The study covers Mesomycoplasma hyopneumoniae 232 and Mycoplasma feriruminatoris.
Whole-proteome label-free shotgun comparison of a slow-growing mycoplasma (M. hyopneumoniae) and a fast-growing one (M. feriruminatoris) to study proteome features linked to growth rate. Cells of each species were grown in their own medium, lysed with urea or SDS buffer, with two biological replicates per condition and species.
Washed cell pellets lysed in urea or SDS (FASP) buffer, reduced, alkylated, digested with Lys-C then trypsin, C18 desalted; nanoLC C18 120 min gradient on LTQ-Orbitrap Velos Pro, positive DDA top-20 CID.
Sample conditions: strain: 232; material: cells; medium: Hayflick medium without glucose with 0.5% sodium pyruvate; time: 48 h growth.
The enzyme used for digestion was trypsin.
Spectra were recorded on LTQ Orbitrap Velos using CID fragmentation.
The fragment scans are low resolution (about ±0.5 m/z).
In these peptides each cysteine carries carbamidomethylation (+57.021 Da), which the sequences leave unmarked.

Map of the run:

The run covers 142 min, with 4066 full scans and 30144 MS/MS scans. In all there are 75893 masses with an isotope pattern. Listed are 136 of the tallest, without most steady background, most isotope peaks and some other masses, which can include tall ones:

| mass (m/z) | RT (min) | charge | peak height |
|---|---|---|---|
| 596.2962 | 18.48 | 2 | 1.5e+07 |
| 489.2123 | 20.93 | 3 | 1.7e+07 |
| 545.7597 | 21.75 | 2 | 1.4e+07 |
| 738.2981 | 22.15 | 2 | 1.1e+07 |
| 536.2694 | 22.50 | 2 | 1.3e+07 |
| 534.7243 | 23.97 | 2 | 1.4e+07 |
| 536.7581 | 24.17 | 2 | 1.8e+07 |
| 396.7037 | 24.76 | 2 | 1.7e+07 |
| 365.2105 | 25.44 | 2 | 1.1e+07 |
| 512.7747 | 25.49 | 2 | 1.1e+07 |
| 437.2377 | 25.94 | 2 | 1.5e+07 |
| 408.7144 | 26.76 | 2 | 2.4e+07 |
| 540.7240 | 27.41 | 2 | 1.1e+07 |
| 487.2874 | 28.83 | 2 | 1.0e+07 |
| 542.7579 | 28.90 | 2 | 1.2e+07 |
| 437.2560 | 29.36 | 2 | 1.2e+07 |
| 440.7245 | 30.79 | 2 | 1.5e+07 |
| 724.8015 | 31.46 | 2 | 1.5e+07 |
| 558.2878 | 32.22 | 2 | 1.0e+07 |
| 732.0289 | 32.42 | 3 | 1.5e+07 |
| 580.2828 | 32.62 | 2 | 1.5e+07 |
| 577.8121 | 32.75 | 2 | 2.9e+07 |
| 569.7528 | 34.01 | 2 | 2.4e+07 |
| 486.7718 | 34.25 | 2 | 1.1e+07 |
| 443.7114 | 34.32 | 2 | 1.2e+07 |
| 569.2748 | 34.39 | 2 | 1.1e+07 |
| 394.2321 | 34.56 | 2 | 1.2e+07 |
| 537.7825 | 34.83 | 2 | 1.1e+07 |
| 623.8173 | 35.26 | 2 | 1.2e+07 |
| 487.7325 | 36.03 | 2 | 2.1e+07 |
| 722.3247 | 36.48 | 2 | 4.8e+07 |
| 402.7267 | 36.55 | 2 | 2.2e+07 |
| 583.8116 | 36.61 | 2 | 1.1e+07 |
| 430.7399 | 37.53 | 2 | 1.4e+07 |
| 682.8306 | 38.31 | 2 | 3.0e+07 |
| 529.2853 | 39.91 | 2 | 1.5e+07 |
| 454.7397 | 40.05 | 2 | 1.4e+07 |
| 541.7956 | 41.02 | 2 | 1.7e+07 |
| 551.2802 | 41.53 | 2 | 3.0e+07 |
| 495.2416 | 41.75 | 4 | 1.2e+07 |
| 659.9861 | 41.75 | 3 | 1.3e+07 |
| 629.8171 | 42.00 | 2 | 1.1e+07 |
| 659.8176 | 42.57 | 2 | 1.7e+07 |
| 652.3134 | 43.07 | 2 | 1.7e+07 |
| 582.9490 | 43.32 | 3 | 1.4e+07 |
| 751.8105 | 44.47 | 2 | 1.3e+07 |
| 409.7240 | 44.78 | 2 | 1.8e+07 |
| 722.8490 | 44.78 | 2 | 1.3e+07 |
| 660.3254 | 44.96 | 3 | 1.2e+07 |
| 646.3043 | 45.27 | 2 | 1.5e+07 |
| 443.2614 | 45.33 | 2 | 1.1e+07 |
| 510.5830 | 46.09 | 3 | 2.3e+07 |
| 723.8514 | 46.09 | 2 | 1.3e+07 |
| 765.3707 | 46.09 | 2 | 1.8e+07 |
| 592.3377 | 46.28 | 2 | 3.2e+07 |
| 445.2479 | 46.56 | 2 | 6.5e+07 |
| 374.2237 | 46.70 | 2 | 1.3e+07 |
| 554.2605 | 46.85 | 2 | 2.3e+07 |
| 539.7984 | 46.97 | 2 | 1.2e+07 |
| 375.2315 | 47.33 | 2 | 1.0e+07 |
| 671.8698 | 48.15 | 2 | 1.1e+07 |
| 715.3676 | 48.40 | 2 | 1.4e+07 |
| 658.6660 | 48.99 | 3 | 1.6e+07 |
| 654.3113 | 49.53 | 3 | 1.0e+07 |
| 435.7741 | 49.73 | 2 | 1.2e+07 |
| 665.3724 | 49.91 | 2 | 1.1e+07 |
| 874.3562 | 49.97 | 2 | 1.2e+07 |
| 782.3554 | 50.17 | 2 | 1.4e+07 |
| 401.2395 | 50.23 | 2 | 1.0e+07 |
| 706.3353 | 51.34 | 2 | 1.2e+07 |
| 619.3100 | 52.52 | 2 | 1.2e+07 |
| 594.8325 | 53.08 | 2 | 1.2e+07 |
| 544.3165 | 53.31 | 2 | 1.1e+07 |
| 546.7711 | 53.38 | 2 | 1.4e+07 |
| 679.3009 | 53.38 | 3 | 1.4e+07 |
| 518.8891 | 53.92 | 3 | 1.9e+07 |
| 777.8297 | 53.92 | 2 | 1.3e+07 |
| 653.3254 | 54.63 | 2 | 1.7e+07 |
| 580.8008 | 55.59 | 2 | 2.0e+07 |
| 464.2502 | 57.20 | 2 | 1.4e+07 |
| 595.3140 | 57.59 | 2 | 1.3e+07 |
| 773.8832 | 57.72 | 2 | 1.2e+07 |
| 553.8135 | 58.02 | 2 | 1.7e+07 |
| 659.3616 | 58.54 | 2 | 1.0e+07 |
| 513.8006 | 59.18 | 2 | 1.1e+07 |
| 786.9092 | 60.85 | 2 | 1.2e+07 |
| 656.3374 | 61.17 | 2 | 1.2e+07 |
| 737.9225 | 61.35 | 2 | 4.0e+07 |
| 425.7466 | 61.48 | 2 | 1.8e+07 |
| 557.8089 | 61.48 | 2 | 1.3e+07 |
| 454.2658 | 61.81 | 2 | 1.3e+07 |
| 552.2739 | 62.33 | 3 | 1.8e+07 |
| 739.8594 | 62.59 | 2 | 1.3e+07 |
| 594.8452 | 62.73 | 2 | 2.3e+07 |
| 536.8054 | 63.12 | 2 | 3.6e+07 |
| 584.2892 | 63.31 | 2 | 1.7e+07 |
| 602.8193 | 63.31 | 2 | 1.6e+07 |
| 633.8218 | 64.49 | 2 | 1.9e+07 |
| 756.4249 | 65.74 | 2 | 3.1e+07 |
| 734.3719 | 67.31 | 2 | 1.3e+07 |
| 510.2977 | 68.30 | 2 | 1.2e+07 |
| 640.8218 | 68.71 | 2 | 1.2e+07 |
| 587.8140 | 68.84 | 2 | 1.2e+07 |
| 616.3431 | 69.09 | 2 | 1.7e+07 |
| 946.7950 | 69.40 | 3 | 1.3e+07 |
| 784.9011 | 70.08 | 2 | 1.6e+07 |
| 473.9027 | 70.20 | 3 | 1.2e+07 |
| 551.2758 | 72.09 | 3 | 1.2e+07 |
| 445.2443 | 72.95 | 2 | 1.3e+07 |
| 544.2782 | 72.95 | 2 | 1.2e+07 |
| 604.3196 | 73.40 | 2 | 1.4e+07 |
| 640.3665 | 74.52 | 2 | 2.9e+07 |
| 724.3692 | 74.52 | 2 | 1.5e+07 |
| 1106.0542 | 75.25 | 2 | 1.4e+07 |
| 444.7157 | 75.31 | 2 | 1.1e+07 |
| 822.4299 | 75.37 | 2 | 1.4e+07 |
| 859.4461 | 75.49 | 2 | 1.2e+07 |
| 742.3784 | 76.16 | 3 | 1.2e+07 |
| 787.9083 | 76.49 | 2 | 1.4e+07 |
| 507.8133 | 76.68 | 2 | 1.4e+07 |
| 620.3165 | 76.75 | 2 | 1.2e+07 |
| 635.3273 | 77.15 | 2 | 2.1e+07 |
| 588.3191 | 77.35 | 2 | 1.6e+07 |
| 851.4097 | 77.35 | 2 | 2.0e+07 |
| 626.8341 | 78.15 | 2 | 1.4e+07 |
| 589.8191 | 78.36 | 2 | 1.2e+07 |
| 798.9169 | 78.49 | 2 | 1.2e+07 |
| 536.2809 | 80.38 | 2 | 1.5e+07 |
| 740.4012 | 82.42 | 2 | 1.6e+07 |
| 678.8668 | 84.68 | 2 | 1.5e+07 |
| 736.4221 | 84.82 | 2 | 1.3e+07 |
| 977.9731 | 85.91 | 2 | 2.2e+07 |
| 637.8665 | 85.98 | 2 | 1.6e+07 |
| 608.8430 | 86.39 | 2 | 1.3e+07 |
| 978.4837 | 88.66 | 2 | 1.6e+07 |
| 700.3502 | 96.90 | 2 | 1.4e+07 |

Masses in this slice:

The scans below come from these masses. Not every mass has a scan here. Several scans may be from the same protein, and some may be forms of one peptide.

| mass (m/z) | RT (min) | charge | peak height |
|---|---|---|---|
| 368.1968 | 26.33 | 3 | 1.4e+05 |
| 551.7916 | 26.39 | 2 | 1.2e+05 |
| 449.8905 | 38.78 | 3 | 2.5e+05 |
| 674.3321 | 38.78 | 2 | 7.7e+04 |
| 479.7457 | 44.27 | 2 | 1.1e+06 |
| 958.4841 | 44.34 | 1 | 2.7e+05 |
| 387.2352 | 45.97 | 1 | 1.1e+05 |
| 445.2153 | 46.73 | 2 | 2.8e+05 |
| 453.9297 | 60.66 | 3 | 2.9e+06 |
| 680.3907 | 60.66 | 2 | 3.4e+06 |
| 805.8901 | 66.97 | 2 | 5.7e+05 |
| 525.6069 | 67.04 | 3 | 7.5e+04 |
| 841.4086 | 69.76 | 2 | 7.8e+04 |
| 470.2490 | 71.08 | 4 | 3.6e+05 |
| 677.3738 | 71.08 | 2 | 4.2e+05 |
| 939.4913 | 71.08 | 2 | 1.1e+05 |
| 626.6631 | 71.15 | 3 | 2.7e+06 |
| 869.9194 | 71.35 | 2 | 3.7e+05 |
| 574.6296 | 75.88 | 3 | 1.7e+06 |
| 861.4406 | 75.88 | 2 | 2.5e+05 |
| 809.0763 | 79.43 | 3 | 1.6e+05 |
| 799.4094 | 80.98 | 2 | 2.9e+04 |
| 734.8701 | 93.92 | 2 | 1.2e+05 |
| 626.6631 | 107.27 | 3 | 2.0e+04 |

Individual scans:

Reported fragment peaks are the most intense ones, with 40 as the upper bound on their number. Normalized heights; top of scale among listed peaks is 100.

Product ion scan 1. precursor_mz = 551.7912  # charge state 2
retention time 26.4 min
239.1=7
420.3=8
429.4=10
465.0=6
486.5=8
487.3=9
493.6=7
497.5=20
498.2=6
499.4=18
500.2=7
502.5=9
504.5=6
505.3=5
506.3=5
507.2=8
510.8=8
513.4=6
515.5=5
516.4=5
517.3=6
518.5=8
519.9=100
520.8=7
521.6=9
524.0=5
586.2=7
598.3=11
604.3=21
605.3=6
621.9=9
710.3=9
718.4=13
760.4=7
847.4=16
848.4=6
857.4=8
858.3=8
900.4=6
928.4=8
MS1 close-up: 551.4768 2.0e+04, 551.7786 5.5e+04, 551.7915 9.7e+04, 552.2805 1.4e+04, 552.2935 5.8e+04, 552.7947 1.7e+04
Proposed peptide: VRENPNFAR
Posterior probability: 0.99
Identified fragments:
239.1=7 "b2-NH3+"
420.3=8 "?"
429.4=10 "b7++"
465.0=6 "?"
486.5=8 "?"
487.3=9 "?"
493.6=7 "?"
497.5=20 "?"
498.2=6 "?"
499.4=18 "b4+"
500.2=7 "b4+ isotope"
502.5=9 "y8++"
504.5=6 "?"
505.3=5 "?"
506.3=5 "?"
507.2=8 "y4+"
510.8=8 "?"
513.4=6 "?"
515.5=5 "?"
516.4=5 "?"
517.3=6 "?"
518.5=8 "?"
519.9=100 "?"
520.8=7 "?"
521.6=9 "?"
524.0=5 "?"
586.2=7 "y5-H2O+"
598.3=11 "?"
604.3=21 "y5+"
605.3=6 "y5+ isotope"
621.9=9 "?"
710.3=9 "b6+"
718.4=13 "y6+"
760.4=7 "?"
847.4=16 "y7+"
848.4=6 "y7+ isotope"
857.4=8 "b7+"
858.3=8 "?"
900.4=6 "?"
928.4=8 "b8+"

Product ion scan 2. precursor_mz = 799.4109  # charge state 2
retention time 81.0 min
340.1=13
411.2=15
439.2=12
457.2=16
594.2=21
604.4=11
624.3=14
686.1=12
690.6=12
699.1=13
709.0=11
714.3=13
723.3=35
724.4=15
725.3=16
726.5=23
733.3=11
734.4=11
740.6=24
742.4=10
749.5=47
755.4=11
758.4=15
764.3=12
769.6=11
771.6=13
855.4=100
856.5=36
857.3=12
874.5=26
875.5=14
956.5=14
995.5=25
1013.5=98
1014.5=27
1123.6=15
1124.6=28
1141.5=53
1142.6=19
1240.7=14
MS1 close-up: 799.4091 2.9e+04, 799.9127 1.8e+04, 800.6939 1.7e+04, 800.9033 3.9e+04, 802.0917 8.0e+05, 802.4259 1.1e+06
Proposed peptide: ENLVQGTPTSLFYK as its M+1 isotope
Posterior probability: 0.70
Alternatives: EN(deam)LVQGTPTSLFYK (0.15); other (0.15)
Identified fragments under the best match:
340.1=13 "b3-NH3+"
411.2=15 "?"
439.2=12 "b4-NH3+ or y3-H2O+"
457.2=16 "y3+"
594.2=21 "?"
604.4=11 "?"
624.3=14 "b6-NH3+"
686.1=12 "?"
690.6=12 "?"
699.1=13 "?"
709.0=11 "?"
714.3=13 "a7+"
723.3=35 "?"
724.4=15 "?"
725.3=16 "b7-NH3+"
726.5=23 "?"
733.3=11 "?"
734.4=11 "?"
740.6=24 "?"
742.4=10 "b7+"
749.5=47 "?"
755.4=11 "?"
758.4=15 "y6+"
764.3=12 "?"
769.6=11 "?"
771.6=13 "?"
855.4=100 "y7+"
856.5=36 "y7+ isotope"
857.3=12 "?"
874.5=26 "?"
875.5=14 "?"
956.5=14 "y8+"
995.5=25 "y9-H2O+"
1013.5=98 "y9+"
1014.5=27 "y9+ isotope"
1123.6=15 "y10-H2O+ or b11-NH3+"
1124.6=28 "?"
1141.5=53 "y10+"
1142.6=19 "y10+ isotope"
1240.7=14 "y11+"

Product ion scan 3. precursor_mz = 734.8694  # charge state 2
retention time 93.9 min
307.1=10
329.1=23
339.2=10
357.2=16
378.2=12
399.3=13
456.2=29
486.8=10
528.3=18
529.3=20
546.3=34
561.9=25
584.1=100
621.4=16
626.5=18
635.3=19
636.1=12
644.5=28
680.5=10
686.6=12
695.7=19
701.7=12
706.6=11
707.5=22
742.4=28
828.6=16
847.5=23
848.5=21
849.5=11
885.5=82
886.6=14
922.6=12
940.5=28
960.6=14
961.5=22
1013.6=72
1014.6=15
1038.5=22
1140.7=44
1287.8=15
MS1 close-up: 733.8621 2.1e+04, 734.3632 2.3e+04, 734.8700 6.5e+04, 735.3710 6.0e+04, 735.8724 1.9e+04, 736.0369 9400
Proposed peptide: ENLVQGTPTSLFY
Posterior probability: 0.99
Identified fragments:
307.1=10 "?"
329.1=23 "y2+ or a3+"
339.2=10 "b3-H2O+"
357.2=16 "b3+"
378.2=12 "?"
399.3=13 "?"
456.2=29 "b4+"
486.8=10 "?"
528.3=18 "?"
529.3=20 "y4+"
546.3=34 "?"
561.9=25 "?"
584.1=100 "b5+"
621.4=16 "?"
626.5=18 "?"
635.3=19 "?"
636.1=12 "?"
644.5=28 "?"
680.5=10 "?"
686.6=12 "?"
695.7=19 "?"
701.7=12 "?"
706.6=11 "?"
707.5=22 "?"
742.4=28 "b7+"
828.6=16 "y7+"
847.5=23 "?"
848.5=21 "?"
849.5=11 "?"
885.5=82 "y8+"
886.6=14 "y8+ isotope"
922.6=12 "?"
940.5=28 "b9+"
960.6=14 "?"
961.5=22 "?"
1013.6=72 "y9+"
1014.6=15 "y9+ isotope"
1038.5=22 "?"
1140.7=44 "b11+"
1287.8=15 "b12+"

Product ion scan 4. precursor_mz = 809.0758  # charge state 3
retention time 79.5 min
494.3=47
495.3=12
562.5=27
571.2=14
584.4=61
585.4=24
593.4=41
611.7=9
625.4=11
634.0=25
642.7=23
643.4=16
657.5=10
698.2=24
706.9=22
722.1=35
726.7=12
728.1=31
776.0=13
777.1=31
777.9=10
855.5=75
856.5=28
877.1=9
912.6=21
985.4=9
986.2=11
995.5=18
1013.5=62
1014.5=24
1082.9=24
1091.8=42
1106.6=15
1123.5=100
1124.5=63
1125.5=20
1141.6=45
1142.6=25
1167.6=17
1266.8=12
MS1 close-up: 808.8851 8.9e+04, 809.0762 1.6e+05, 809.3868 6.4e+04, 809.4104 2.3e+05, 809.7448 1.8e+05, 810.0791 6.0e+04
Proposed peptide: ENPNFARENLVQGTPTSLFYK
Posterior probability: 0.99
Identified fragments:
494.3=47 "?"
495.3=12 "?"
562.5=27 "y10-H2O++"
571.2=14 "y10++"
584.4=61 "b10-H2O++ or b5-H2O+"
585.4=24 "?"
593.4=41 "b10++"
611.7=9 "?"
625.4=11 "?"
634.0=25 "b11-H2O++"
642.7=23 "b11++"
643.4=16 "?"
657.5=10 "y5+"
698.2=24 "?"
706.9=22 "b12++"
722.1=35 "?"
726.7=12 "?"
728.1=31 "y19+++"
776.0=13 "?"
777.1=31 "b14-H2O++"
777.9=10 "?"
855.5=75 "y7+"
856.5=28 "y7+ isotope"
877.1=9 "y15++"
912.6=21 "y16++"
985.4=9 "b18++"
986.2=11 "y17++"
995.5=18 "y9-H2O+"
1013.5=62 "y9+"
1014.5=24 "y9+ isotope"
1082.9=24 "?"
1091.8=42 "y19++"
1106.6=15 "?"
1123.5=100 "?"
1124.5=63 "?"
1125.5=20 "?"
1141.6=45 "y10+"
1142.6=25 "y10+ isotope"
1167.6=17 "b10-H2O+"
1266.8=12 "?"

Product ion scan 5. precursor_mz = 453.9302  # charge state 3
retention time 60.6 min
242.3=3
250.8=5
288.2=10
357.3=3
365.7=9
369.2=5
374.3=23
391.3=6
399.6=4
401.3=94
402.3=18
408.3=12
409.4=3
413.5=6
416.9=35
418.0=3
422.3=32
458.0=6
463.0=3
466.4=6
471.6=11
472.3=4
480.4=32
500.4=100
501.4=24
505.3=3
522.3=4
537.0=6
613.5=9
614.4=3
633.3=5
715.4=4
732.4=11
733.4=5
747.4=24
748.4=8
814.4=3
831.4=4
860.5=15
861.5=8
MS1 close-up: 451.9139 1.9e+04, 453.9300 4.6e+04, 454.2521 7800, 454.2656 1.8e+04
Proposed peptide: KFDNQNLVIIR
Posterior probability: 0.99
Identified fragments:
242.3=3 "?"
250.8=5 "y4++"
288.2=10 "y2+"
357.3=3 "?"
365.7=9 "?"
369.2=5 "?"
374.3=23 "b6++"
391.3=6 "b3+"
399.6=4 "?"
401.3=94 "y3+"
402.3=18 "y3+ isotope"
408.3=12 "?"
409.4=3 "?"
413.5=6 "?"
416.9=35 "?"
418.0=3 "?"
422.3=32 "?"
458.0=6 "?"
463.0=3 "?"
466.4=6 "?"
471.6=11 "?"
472.3=4 "?"
480.4=32 "b8++"
500.4=100 "y4+"
501.4=24 "y4+ isotope"
505.3=3 "b4+"
522.3=4 "?"
537.0=6 "b9++"
613.5=9 "y5+"
614.4=3 "y5+ isotope"
633.3=5 "b5+"
715.4=4 "?"
732.4=11 "?"
733.4=5 "?"
747.4=24 "b6+"
748.4=8 "b6+ isotope"
814.4=3 "?"
831.4=4 "?"
860.5=15 "b7+"
861.5=8 "b7+ isotope"

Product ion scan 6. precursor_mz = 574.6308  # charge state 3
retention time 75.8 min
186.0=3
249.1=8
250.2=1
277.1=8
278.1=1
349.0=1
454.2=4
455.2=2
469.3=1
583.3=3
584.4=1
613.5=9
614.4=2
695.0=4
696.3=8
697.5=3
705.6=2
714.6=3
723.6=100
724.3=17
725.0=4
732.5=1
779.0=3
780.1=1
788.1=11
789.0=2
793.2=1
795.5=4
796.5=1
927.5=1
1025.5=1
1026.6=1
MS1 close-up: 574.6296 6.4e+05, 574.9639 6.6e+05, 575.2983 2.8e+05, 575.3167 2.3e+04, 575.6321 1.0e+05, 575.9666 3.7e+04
Proposed peptide: FEGYVTTEVLEGHLK
Posterior probability: 0.99
Identified fragments:
186.0=3 "?"
249.1=8 "a2+"
250.2=1 "?"
277.1=8 "b2+"
278.1=1 "?"
349.0=1 "?"
454.2=4 "?"
455.2=2 "?"
469.3=1 "?"
583.3=3 "y5+"
584.4=1 "y5+ isotope"
613.5=9 "y11++"
614.4=2 "?"
695.0=4 "y12++"
696.3=8 "y6+"
697.5=3 "y6+ isotope"
705.6=2 "?"
714.6=3 "y13-H2O++"
723.6=100 "y13++"
724.3=17 "?"
725.0=4 "?"
732.5=1 "?"
779.0=3 "y14-H2O++"
780.1=1 "?"
788.1=11 "y14++"
789.0=2 "?"
793.2=1 "?"
795.5=4 "y7+"
796.5=1 "y7+ isotope"
927.5=1 "?"
1025.5=1 "y9+"
1026.6=1 "?"

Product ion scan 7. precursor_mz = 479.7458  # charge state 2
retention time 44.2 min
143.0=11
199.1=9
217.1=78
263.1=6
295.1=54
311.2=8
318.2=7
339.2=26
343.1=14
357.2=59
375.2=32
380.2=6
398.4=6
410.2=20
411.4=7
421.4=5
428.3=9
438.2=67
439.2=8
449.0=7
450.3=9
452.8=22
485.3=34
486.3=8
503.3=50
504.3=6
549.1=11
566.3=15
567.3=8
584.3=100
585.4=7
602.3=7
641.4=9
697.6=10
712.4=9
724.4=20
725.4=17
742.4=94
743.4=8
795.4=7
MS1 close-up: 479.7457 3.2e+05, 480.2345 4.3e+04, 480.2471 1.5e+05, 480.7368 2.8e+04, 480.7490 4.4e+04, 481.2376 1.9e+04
Against scan 3, the neutral mass is about 510.25 Da lighter. Recurring here: that scan's b3+, b5+ and b7+. Shifted by that mass: scan 3's y7+ to 318.2 (y3+ here), y8+ to 375.2 (y4+ here), y9+ to 503.3 (y5+ here).
Proposed peptide: ENLVQGTPT
Posterior probability: 0.99
Identified fragments:
143.0=11 "?"
199.1=9 "y2-H2O+"
217.1=78 "y2+"
263.1=6 "?"
295.1=54 "?"
311.2=8 "?"
318.2=7 "y3+"
339.2=26 "b3-H2O+"
343.1=14 "?"
357.2=59 "b3+"
375.2=32 "y4+"
380.2=6 "?"
398.4=6 "?"
410.2=20 "?"
411.4=7 "?"
421.4=5 "?"
428.3=9 "?"
438.2=67 "b4-H2O+"
439.2=8 "?"
449.0=7 "?"
450.3=9 "?"
452.8=22 "?"
485.3=34 "?"
486.3=8 "?"
503.3=50 "y5+"
504.3=6 "y5+ isotope"
549.1=11 "?"
566.3=15 "b5-H2O+"
567.3=8 "?"
584.3=100 "b5+"
585.4=7 "b5+ isotope"
602.3=7 "y6+"
641.4=9 "b6+"
697.6=10 "?"
712.4=9 "?"
724.4=20 "b7-H2O+"
725.4=17 "?"
742.4=94 "b7+"
743.4=8 "b7+ isotope"
795.4=7 "?"

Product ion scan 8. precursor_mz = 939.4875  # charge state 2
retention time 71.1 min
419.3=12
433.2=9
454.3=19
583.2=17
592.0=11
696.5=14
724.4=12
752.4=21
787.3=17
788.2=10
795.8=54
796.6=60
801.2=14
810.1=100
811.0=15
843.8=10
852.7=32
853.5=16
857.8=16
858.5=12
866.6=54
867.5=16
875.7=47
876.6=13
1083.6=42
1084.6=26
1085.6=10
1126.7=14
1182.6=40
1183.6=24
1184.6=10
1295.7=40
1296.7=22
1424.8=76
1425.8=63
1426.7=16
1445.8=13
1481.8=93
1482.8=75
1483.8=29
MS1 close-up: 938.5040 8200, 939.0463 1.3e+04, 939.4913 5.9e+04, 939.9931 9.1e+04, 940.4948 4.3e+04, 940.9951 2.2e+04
Against scan 6, this peptide measures about 156.09 Da heavier. The peaks in common include that scan's y5+ and y6+. Shifted by that mass: scan 6's b2+ to 433.2 (b3+ here).
Proposed peptide: RFEGYVTTEVLEGHLK
Posterior probability: 0.99
Identified fragments:
419.3=12 "?"
433.2=9 "b3+"
454.3=19 "y4+"
583.2=17 "y5+"
592.0=11 "b10++"
696.5=14 "y6+"
724.4=12 "a6+"
752.4=21 "b6+"
787.3=17 "?"
788.2=10 "?"
795.8=54 "?"
796.6=60 "?"
801.2=14 "?"
810.1=100 "b14++"
811.0=15 "?"
843.8=10 "?"
852.7=32 "?"
853.5=16 "b7+"
857.8=16 "?"
858.5=12 "?"
866.6=54 "b15++"
867.5=16 "?"
875.7=47 "?"
876.6=13 "?"
1083.6=42 "b9+"
1084.6=26 "b9+ isotope"
1085.6=10 "?"
1126.7=14 "y10+"
1182.6=40 "b10+"
1183.6=24 "b10+ isotope"
1184.6=10 "?"
1295.7=40 "b11+"
1296.7=22 "b11+ isotope"
1424.8=76 "b12+"
1425.8=63 "b12+ isotope"
1426.7=16 "?"
1445.8=13 "y13+"
1481.8=93 "b13+"
1482.8=75 "b13+ isotope"
1483.8=29 "?"

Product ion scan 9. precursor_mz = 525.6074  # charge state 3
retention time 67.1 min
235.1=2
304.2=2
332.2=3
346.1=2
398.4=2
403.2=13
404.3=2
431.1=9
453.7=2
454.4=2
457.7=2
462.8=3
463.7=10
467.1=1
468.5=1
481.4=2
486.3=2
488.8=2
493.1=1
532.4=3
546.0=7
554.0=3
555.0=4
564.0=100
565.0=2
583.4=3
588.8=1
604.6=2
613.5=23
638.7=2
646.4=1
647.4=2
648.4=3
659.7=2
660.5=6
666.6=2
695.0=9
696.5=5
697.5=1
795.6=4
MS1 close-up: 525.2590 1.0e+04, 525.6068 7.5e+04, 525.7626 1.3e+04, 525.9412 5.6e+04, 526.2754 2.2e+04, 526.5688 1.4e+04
Compared with scan 6, this peptide measures about 147.07 Da lighter. The peaks in common include scan 6's y5+, y6+, y7+, y11++ and y12++.
Proposed peptide: EGYVTTEVLEGHLK
Posterior probability: 0.99
Identified fragments:
235.1=2 "?"
304.2=2 "?"
332.2=3 "b3-H2O+"
346.1=2 "?"
398.4=2 "?"
403.2=13 "?"
404.3=2 "?"
431.1=9 "b4-H2O+ or b8-H2O++"
453.7=2 "?"
454.4=2 "y4+"
457.7=2 "?"
462.8=3 "y8++"
463.7=10 "y12+++"
467.1=1 "?"
468.5=1 "?"
481.4=2 "?"
486.3=2 "?"
488.8=2 "?"
493.1=1 "?"
532.4=3 "b5-H2O+"
546.0=7 "?"
554.0=3 "?"
555.0=4 "y10-H2O++"
564.0=100 "y10++"
565.0=2 "?"
583.4=3 "y5+"
588.8=1 "?"
604.6=2 "?"
613.5=23 "y11++"
638.7=2 "?"
646.4=1 "?"
647.4=2 "?"
648.4=3 "?"
659.7=2 "?"
660.5=6 "?"
666.6=2 "?"
695.0=9 "y12++"
696.5=5 "y6+"
697.5=1 "y6+ isotope"
795.6=4 "y7+"

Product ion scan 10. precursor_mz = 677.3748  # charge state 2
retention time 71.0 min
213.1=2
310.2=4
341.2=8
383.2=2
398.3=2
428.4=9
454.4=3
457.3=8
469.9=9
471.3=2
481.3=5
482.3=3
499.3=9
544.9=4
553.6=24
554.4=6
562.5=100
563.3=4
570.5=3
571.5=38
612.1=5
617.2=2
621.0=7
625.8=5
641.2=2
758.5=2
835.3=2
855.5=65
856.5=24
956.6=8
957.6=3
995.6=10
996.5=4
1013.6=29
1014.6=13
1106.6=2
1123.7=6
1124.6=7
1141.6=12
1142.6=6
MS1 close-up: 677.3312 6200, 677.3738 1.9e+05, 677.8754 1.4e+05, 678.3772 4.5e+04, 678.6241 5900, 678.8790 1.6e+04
Relative to scan 4, this peptide measures about 1071.47 Da lighter. The peaks in common include scan 4's y7+, y9+, y10+ and y10++.
Proposed peptide: LVQGTPTSLFYK
Posterior probability: 0.99
Identified fragments:
213.1=2 "b2+"
310.2=4 "y2+"
341.2=8 "b3+"
383.2=2 "?"
398.3=2 "b4+"
428.4=9 "y7++"
454.4=3 "?"
457.3=8 "y3+"
469.9=9 "y8-H2O++"
471.3=2 "a5+"
481.3=5 "b5-H2O+"
482.3=3 "?"
499.3=9 "b5+"
544.9=4 "?"
553.6=24 "?"
554.4=6 "?"
562.5=100 "y10-H2O++"
563.3=4 "?"
570.5=3 "y4+"
571.5=38 "y10++"
612.1=5 "?"
617.2=2 "?"
621.0=7 "y11++"
625.8=5 "?"
641.2=2 "?"
758.5=2 "y6+"
835.3=2 "?"
855.5=65 "y7+"
856.5=24 "y7+ isotope"
956.6=8 "y8+"
957.6=3 "y8+ isotope"
995.6=10 "y9-H2O+"
996.5=4 "?"
1013.6=29 "y9+"
1014.6=13 "y9+ isotope"
1106.6=2 "?"
1123.7=6 "y10-H2O+"
1124.6=7 "y10-NH3+"
1141.6=12 "y10+"
1142.6=6 "y10+ isotope"

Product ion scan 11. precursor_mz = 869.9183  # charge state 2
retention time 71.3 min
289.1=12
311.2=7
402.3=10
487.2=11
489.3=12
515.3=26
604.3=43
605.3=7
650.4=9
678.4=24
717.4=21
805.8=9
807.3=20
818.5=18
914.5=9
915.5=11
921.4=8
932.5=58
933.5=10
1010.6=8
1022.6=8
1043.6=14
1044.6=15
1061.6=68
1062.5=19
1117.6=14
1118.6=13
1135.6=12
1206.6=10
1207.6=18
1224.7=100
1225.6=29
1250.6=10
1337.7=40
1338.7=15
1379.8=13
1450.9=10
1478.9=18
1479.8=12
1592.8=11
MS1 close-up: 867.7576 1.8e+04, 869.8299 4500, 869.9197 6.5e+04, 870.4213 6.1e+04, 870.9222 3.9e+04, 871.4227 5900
Proposed peptide: GACILYENTIDEVNK
Posterior probability: 0.99
Identified fragments:
289.1=12 "b3+"
311.2=7 "?"
402.3=10 "b4+"
487.2=11 "a5+"
489.3=12 "y4+"
515.3=26 "b5+"
604.3=43 "y5+"
605.3=7 "y5+ isotope"
650.4=9 "a6+"
678.4=24 "b6+"
717.4=21 "y6+"
805.8=9 "?"
807.3=20 "?"
818.5=18 "y7+"
914.5=9 "y8-H2O+"
915.5=11 "y8-NH3+"
921.4=8 "b8+"
932.5=58 "y8+"
933.5=10 "y8+ isotope"
1010.6=8 "?"
1022.6=8 "b9+"
1043.6=14 "y9-H2O+"
1044.6=15 "y9-NH3+"
1061.6=68 "y9+"
1062.5=19 "y9+ isotope"
1117.6=14 "b10-H2O+"
1118.6=13 "?"
1135.6=12 "b10+"
1206.6=10 "y10-H2O+"
1207.6=18 "y10-NH3+"
1224.7=100 "y10+"
1225.6=29 "y10+ isotope"
1250.6=10 "b11+"
1337.7=40 "y11+"
1338.7=15 "y11+ isotope"
1379.8=13 "b12+"
1450.9=10 "y12+"
1478.9=18 "b13+"
1479.8=12 "b13+ isotope"
1592.8=11 "b14+"

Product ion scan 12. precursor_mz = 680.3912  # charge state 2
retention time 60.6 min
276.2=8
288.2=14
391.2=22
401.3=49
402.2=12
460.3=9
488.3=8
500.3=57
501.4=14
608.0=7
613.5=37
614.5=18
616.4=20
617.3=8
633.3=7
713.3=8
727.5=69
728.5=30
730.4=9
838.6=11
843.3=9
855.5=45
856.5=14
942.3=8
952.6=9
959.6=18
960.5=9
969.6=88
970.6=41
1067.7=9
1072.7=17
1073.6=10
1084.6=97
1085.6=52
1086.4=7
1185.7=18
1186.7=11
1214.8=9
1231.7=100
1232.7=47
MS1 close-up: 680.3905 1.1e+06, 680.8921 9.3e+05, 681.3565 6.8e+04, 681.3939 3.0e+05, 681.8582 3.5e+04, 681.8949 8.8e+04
Same neutral mass as scan 5, in a different charge state and at about the same time. The peaks in common include scan 5's b3+, b5+, y2+, y3+, y4+ and y5+.
Proposed peptide: KFDNQNLVIIR
Posterior probability: 0.99
Identified fragments:
276.2=8 "b2+"
288.2=14 "y2+"
391.2=22 "b3+"
401.3=49 "y3+"
402.2=12 "y3+ isotope"
460.3=9 "?"
488.3=8 "b4-NH3+"
500.3=57 "y4+"
501.4=14 "y4+ isotope"
608.0=7 "?"
613.5=37 "y5+"
614.5=18 "y5+ isotope"
616.4=20 "y10++ or b5-NH3+"
617.3=8 "?"
633.3=7 "b5+"
713.3=8 "?"
727.5=69 "y6+"
728.5=30 "y6+ isotope"
730.4=9 "b6-NH3+"
838.6=11 "y7-NH3+"
843.3=9 "b7-NH3+"
855.5=45 "y7+"
856.5=14 "y7+ isotope"
942.3=8 "b8-NH3+"
952.6=9 "y8-NH3+"
959.6=18 "b8+"
960.5=9 "b8+ isotope"
969.6=88 "y8+"
970.6=41 "y8+ isotope"
1067.7=9 "?"
1072.7=17 "b9+"
1073.6=10 "b9+ isotope"
1084.6=97 "y9+"
1085.6=52 "y9+ isotope"
1086.4=7 "?"
1185.7=18 "b10+"
1186.7=11 "b10+ isotope"
1214.8=9 "?"
1231.7=100 "y10+"
1232.7=47 "y10+ isotope"

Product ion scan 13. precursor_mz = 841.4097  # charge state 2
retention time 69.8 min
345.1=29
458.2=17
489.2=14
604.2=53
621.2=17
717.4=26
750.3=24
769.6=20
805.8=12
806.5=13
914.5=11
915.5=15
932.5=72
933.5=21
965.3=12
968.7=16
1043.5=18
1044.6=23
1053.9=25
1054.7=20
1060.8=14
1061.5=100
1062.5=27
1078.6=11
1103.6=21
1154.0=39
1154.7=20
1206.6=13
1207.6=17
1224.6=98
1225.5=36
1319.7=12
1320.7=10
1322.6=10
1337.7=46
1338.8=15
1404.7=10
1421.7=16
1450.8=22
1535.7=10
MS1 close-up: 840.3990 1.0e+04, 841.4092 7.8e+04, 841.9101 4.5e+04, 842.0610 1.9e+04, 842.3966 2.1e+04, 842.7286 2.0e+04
Against scan 11, the neutral mass is about 57.02 Da lighter. Shared peaks include that scan's y4+, y5+, y6+, y8+, y9+, y10+, y11+ and y12+. Moved by the same mass: scan 11's b4+ to 345.1 (b3+ here), b5+ to 458.2 (b4+ here), b6+ to 621.2 (b5+ here), b9+ to 965.3 (b8+ here), b10+ to 1078.6 (b9+ here).
Proposed peptide: ACILYENTIDEVNK
Posterior probability: 0.99
Identified fragments:
345.1=29 "b3+"
458.2=17 "b4+"
489.2=14 "y4+"
604.2=53 "y5+"
621.2=17 "b5+"
717.4=26 "y6+"
750.3=24 "b6+"
769.6=20 "?"
805.8=12 "?"
806.5=13 "?"
914.5=11 "y8-H2O+"
915.5=15 "y8-NH3+"
932.5=72 "y8+"
933.5=21 "y8+ isotope"
965.3=12 "b8+"
968.7=16 "?"
1043.5=18 "y9-H2O+"
1044.6=23 "?"
1053.9=25 "?"
1054.7=20 "?"
1060.8=14 "?"
1061.5=100 "y9+"
1062.5=27 "y9+ isotope"
1078.6=11 "b9+"
1103.6=21 "?"
1154.0=39 "?"
1154.7=20 "?"
1206.6=13 "y10-H2O+"
1207.6=17 "y10-NH3+"
1224.6=98 "y10+"
1225.5=36 "y10+ isotope"
1319.7=12 "y11-H2O+"
1320.7=10 "y11-H2O+ isotope"
1322.6=10 "b11+"
1337.7=46 "y11+"
1338.8=15 "y11+ isotope"
1404.7=10 "b12-NH3+"
1421.7=16 "b12+"
1450.8=22 "y12+"
1535.7=10 "b13+"

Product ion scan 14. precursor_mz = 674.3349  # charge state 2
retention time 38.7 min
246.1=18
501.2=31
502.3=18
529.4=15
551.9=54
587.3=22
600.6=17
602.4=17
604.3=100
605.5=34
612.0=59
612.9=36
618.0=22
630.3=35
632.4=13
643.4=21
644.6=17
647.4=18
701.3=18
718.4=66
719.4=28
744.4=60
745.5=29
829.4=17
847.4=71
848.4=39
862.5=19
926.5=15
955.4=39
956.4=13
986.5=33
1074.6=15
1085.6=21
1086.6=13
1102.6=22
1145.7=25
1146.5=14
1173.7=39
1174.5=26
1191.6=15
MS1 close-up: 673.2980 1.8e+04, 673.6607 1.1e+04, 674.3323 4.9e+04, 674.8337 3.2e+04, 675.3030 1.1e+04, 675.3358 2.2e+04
Compared with scan 1, the neutral mass is about 245.09 Da heavier. Recurring here: that scan's y5+, y6+ and y7+. Moved by the same mass: that scan's b4+ to 744.4 (b6+ here), b6+ to 955.4 (b8+ here), b8+ to 1173.7 (b10+ here).
Proposed peptide: MNVRENPNFAR
Posterior probability: 0.99
Identified fragments:
246.1=18 "b2+"
501.2=31 "b4+"
502.3=18 "?"
529.4=15 "?"
551.9=54 "y9++ or b9++"
587.3=22 "y5-NH3+ or b10++"
600.6=17 "?"
602.4=17 "a5+"
604.3=100 "y5+"
605.5=34 "y5+ isotope"
612.0=59 "?"
612.9=36 "?"
618.0=22 "?"
630.3=35 "b5+"
632.4=13 "?"
643.4=21 "?"
644.6=17 "?"
647.4=18 "?"
701.3=18 "y6-NH3+"
718.4=66 "y6+"
719.4=28 "y6+ isotope"
744.4=60 "b6+"
745.5=29 "b6+ isotope"
829.4=17 "y7-H2O+"
847.4=71 "y7+"
848.4=39 "y7+ isotope"
862.5=19 "?"
926.5=15 "?"
955.4=39 "b8+"
956.4=13 "b8+ isotope"
986.5=33 "y8-NH3+"
1074.6=15 "?"
1085.6=21 "y9-NH3+"
1086.6=13 "y9-NH3+ isotope"
1102.6=22 "y9+ or b9+"
1145.7=25 "?"
1146.5=14 "?"
1173.7=39 "b10+"
1174.5=26 "b10+ isotope"
1191.6=15 "?"

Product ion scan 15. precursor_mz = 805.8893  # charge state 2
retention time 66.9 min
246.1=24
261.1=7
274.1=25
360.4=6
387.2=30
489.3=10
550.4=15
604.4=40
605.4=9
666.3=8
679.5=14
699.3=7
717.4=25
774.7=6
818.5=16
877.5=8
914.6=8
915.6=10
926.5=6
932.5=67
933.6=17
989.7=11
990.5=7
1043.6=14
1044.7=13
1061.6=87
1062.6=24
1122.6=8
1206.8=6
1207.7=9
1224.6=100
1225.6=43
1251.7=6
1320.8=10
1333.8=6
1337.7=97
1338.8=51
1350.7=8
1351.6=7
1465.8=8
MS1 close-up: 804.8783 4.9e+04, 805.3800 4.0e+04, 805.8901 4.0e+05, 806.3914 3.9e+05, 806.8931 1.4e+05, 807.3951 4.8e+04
Compared with scan 13, the neutral mass is about 71.04 Da lighter. Recurring here: that scan's y4+, y5+, y6+, y8+, y9+, y10+ and y11+. Moved by the same mass: that scan's b3+ to 274.1 (b2+ here), b4+ to 387.2 (b3+ here), b5+ to 550.4 (b4+ here), b6+ to 679.5 (b5+ here), b11+ to 1251.7 (b10+ here).
Proposed peptide: CILYENTIDEVNK
Posterior probability: 0.99
Identified fragments:
246.1=24 "a2+"
261.1=7 "y2+"
274.1=25 "b2+"
360.4=6 "y3+"
387.2=30 "b3+"
489.3=10 "y4+"
550.4=15 "b4+"
604.4=40 "y5+"
605.4=9 "y5+ isotope"
666.3=8 "?"
679.5=14 "b5+"
699.3=7 "y6-H2O+"
717.4=25 "y6+"
774.7=6 "?"
818.5=16 "y7+"
877.5=8 "b7-NH3+"
914.6=8 "y8-H2O+"
915.6=10 "y8-NH3+"
926.5=6 "?"
932.5=67 "y8+"
933.6=17 "y8+ isotope"
989.7=11 "b8-H2O+"
990.5=7 "?"
1043.6=14 "y9-H2O+"
1044.7=13 "?"
1061.6=87 "y9+"
1062.6=24 "y9+ isotope"
1122.6=8 "b9+"
1206.8=6 "y10-H2O+"
1207.7=9 "y10-NH3+"
1224.6=100 "y10+"
1225.6=43 "y10+ isotope"
1251.7=6 "b10+"
1320.8=10 "?"
1333.8=6 "b11-NH3+"
1337.7=97 "y11+"
1338.8=51 "y11+ isotope"
1350.7=8 "b11+"
1351.6=7 "b11+ isotope"
1465.8=8 "?"

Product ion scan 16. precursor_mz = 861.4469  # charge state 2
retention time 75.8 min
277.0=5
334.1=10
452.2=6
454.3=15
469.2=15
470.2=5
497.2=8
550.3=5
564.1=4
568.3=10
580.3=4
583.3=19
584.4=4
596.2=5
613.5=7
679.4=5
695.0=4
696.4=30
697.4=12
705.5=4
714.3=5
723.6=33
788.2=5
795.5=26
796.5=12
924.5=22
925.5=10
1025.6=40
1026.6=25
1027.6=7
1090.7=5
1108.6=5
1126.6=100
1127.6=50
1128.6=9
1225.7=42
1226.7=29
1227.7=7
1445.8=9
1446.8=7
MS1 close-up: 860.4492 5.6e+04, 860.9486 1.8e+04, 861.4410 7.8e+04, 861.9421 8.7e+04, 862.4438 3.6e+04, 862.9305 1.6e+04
Same neutral mass as scan 6, at another charge and at about the same time. Recurring here: scan 6's b2+, y5+, y6+, y7+, y9+, y11++, y12++ and y13++.
Proposed peptide: FEGYVTTEVLEGHLK
Posterior probability: 0.90
Identified fragments:
277.0=5 "b2+"
334.1=10 "b3+"
452.2=6 "?"
454.3=15 "y4+"
469.2=15 "a4+"
470.2=5 "?"
497.2=8 "b4+"
550.3=5 "?"
564.1=4 "y10++"
568.3=10 "a5+"
580.3=4 "?"
583.3=19 "y5+"
584.4=4 "y5+ isotope"
596.2=5 "b5+"
613.5=7 "y11++"
679.4=5 "?"
695.0=4 "y12++"
696.4=30 "y6+"
697.4=12 "?"
705.5=4 "?"
714.3=5 "y13-H2O++"
723.6=33 "y13++"
788.2=5 "?"
795.5=26 "y7+"
796.5=12 "y7+ isotope"
924.5=22 "y8+"
925.5=10 "y8+ isotope"
1025.6=40 "y9+"
1026.6=25 "?"
1027.6=7 "?"
1090.7=5 "?"
1108.6=5 "y10-H2O+"
1126.6=100 "y10+"
1127.6=50 "y10+ isotope"
1128.6=9 "?"
1225.7=42 "y11+"
1226.7=29 "y11+ isotope"
1227.7=7 "?"
1445.8=9 "y13+"
1446.8=7 "y13+ isotope"

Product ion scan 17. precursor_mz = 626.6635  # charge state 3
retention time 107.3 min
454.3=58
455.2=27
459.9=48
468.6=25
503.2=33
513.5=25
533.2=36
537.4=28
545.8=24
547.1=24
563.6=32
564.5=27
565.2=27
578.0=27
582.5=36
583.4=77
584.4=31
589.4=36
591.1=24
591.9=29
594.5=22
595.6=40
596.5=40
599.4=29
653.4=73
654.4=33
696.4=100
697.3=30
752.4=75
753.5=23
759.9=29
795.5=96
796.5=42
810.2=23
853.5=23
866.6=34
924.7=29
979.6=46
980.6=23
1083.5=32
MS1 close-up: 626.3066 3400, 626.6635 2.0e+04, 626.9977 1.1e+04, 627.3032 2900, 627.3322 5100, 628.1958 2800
Same neutral mass as scan 8, in a different charge state, but 36 min later. The peaks in common include that scan's b7+, b9+, b10++, b14++, b15++, y4+, y5+ and y6+.
Proposed peptide: RFEGYVTTEVLEGHLK
Posterior probability: 0.99
Identified fragments:
454.3=58 "y4+"
455.2=27 "?"
459.9=48 "?"
468.6=25 "?"
503.2=33 "?"
513.5=25 "y9++"
533.2=36 "?"
537.4=28 "?"
545.8=24 "?"
547.1=24 "?"
563.6=32 "?"
564.5=27 "?"
565.2=27 "?"
578.0=27 "?"
582.5=36 "?"
583.4=77 "y5+"
584.4=31 "y5+ isotope"
589.4=36 "?"
591.1=24 "?"
591.9=29 "b10++"
594.5=22 "?"
595.6=40 "?"
596.5=40 "?"
599.4=29 "?"
653.4=73 "b5+"
654.4=33 "b5+ isotope"
696.4=100 "y6+"
697.3=30 "y6+ isotope"
752.4=75 "b6+"
753.5=23 "b6+ isotope"
759.9=29 "?"
795.5=96 "y7+"
796.5=42 "y7+ isotope"
810.2=23 "b14++"
853.5=23 "b7+"
866.6=34 "b15++"
924.7=29 "y8+"
979.6=46 "?"
980.6=23 "?"
1083.5=32 "b9+"

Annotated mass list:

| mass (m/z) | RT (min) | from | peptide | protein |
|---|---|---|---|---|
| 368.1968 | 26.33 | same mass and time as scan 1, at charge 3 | VRENPNFAR | trxA |
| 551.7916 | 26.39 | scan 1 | VRENPNFAR | trxA |
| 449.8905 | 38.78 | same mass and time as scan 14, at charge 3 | MNVRENPNFAR | trxA |
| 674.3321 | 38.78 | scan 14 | MNVRENPNFAR | trxA |
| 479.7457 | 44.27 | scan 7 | ENLVQGTPT | trxA |
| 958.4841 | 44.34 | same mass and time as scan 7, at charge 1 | ENLVQGTPT | trxA |
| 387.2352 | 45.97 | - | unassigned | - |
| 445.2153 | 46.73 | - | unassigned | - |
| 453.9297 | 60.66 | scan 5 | KFDNQNLVIIR | trxA |
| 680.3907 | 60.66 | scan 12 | KFDNQNLVIIR | trxA |
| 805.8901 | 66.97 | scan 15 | CILYENTIDEVNK | trxA |
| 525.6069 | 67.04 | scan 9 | EGYVTTEVLEGHLK | trxA |
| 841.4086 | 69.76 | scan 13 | ACILYENTIDEVNK | trxA |
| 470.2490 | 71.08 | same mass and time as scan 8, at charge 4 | RFEGYVTTEVLEGHLK | trxA |
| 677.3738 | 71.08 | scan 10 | LVQGTPTSLFYK | trxA |
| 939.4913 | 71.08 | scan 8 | RFEGYVTTEVLEGHLK | trxA |
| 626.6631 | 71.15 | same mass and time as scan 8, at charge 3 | RFEGYVTTEVLEGHLK | trxA |
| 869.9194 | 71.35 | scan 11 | GACILYENTIDEVNK | trxA |
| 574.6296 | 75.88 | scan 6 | FEGYVTTEVLEGHLK | trxA |
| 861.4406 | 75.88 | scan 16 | FEGYVTTEVLEGHLK | trxA |
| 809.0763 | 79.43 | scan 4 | ENPNFARENLVQGTPTSLFYK | trxA |
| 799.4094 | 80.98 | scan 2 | ENLVQGTPTSLFYK as its M+1 isotope (uncertain) | trxA |
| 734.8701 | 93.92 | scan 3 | ENLVQGTPTSLFY | trxA |
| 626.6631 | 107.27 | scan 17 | RFEGYVTTEVLEGHLK | trxA |

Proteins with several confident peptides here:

- Scans 1, 2, 3, 4, 5, 6, 7, 8, 9, 10, 11, 12, 13, 14, 15, 16 and 17: 14 peptides of Thioredoxin (trxA, Q600Q8, Mesomycoplasma hyopneumoniae). These scans cover residues 32-82 and 89-104 of its 110 residues.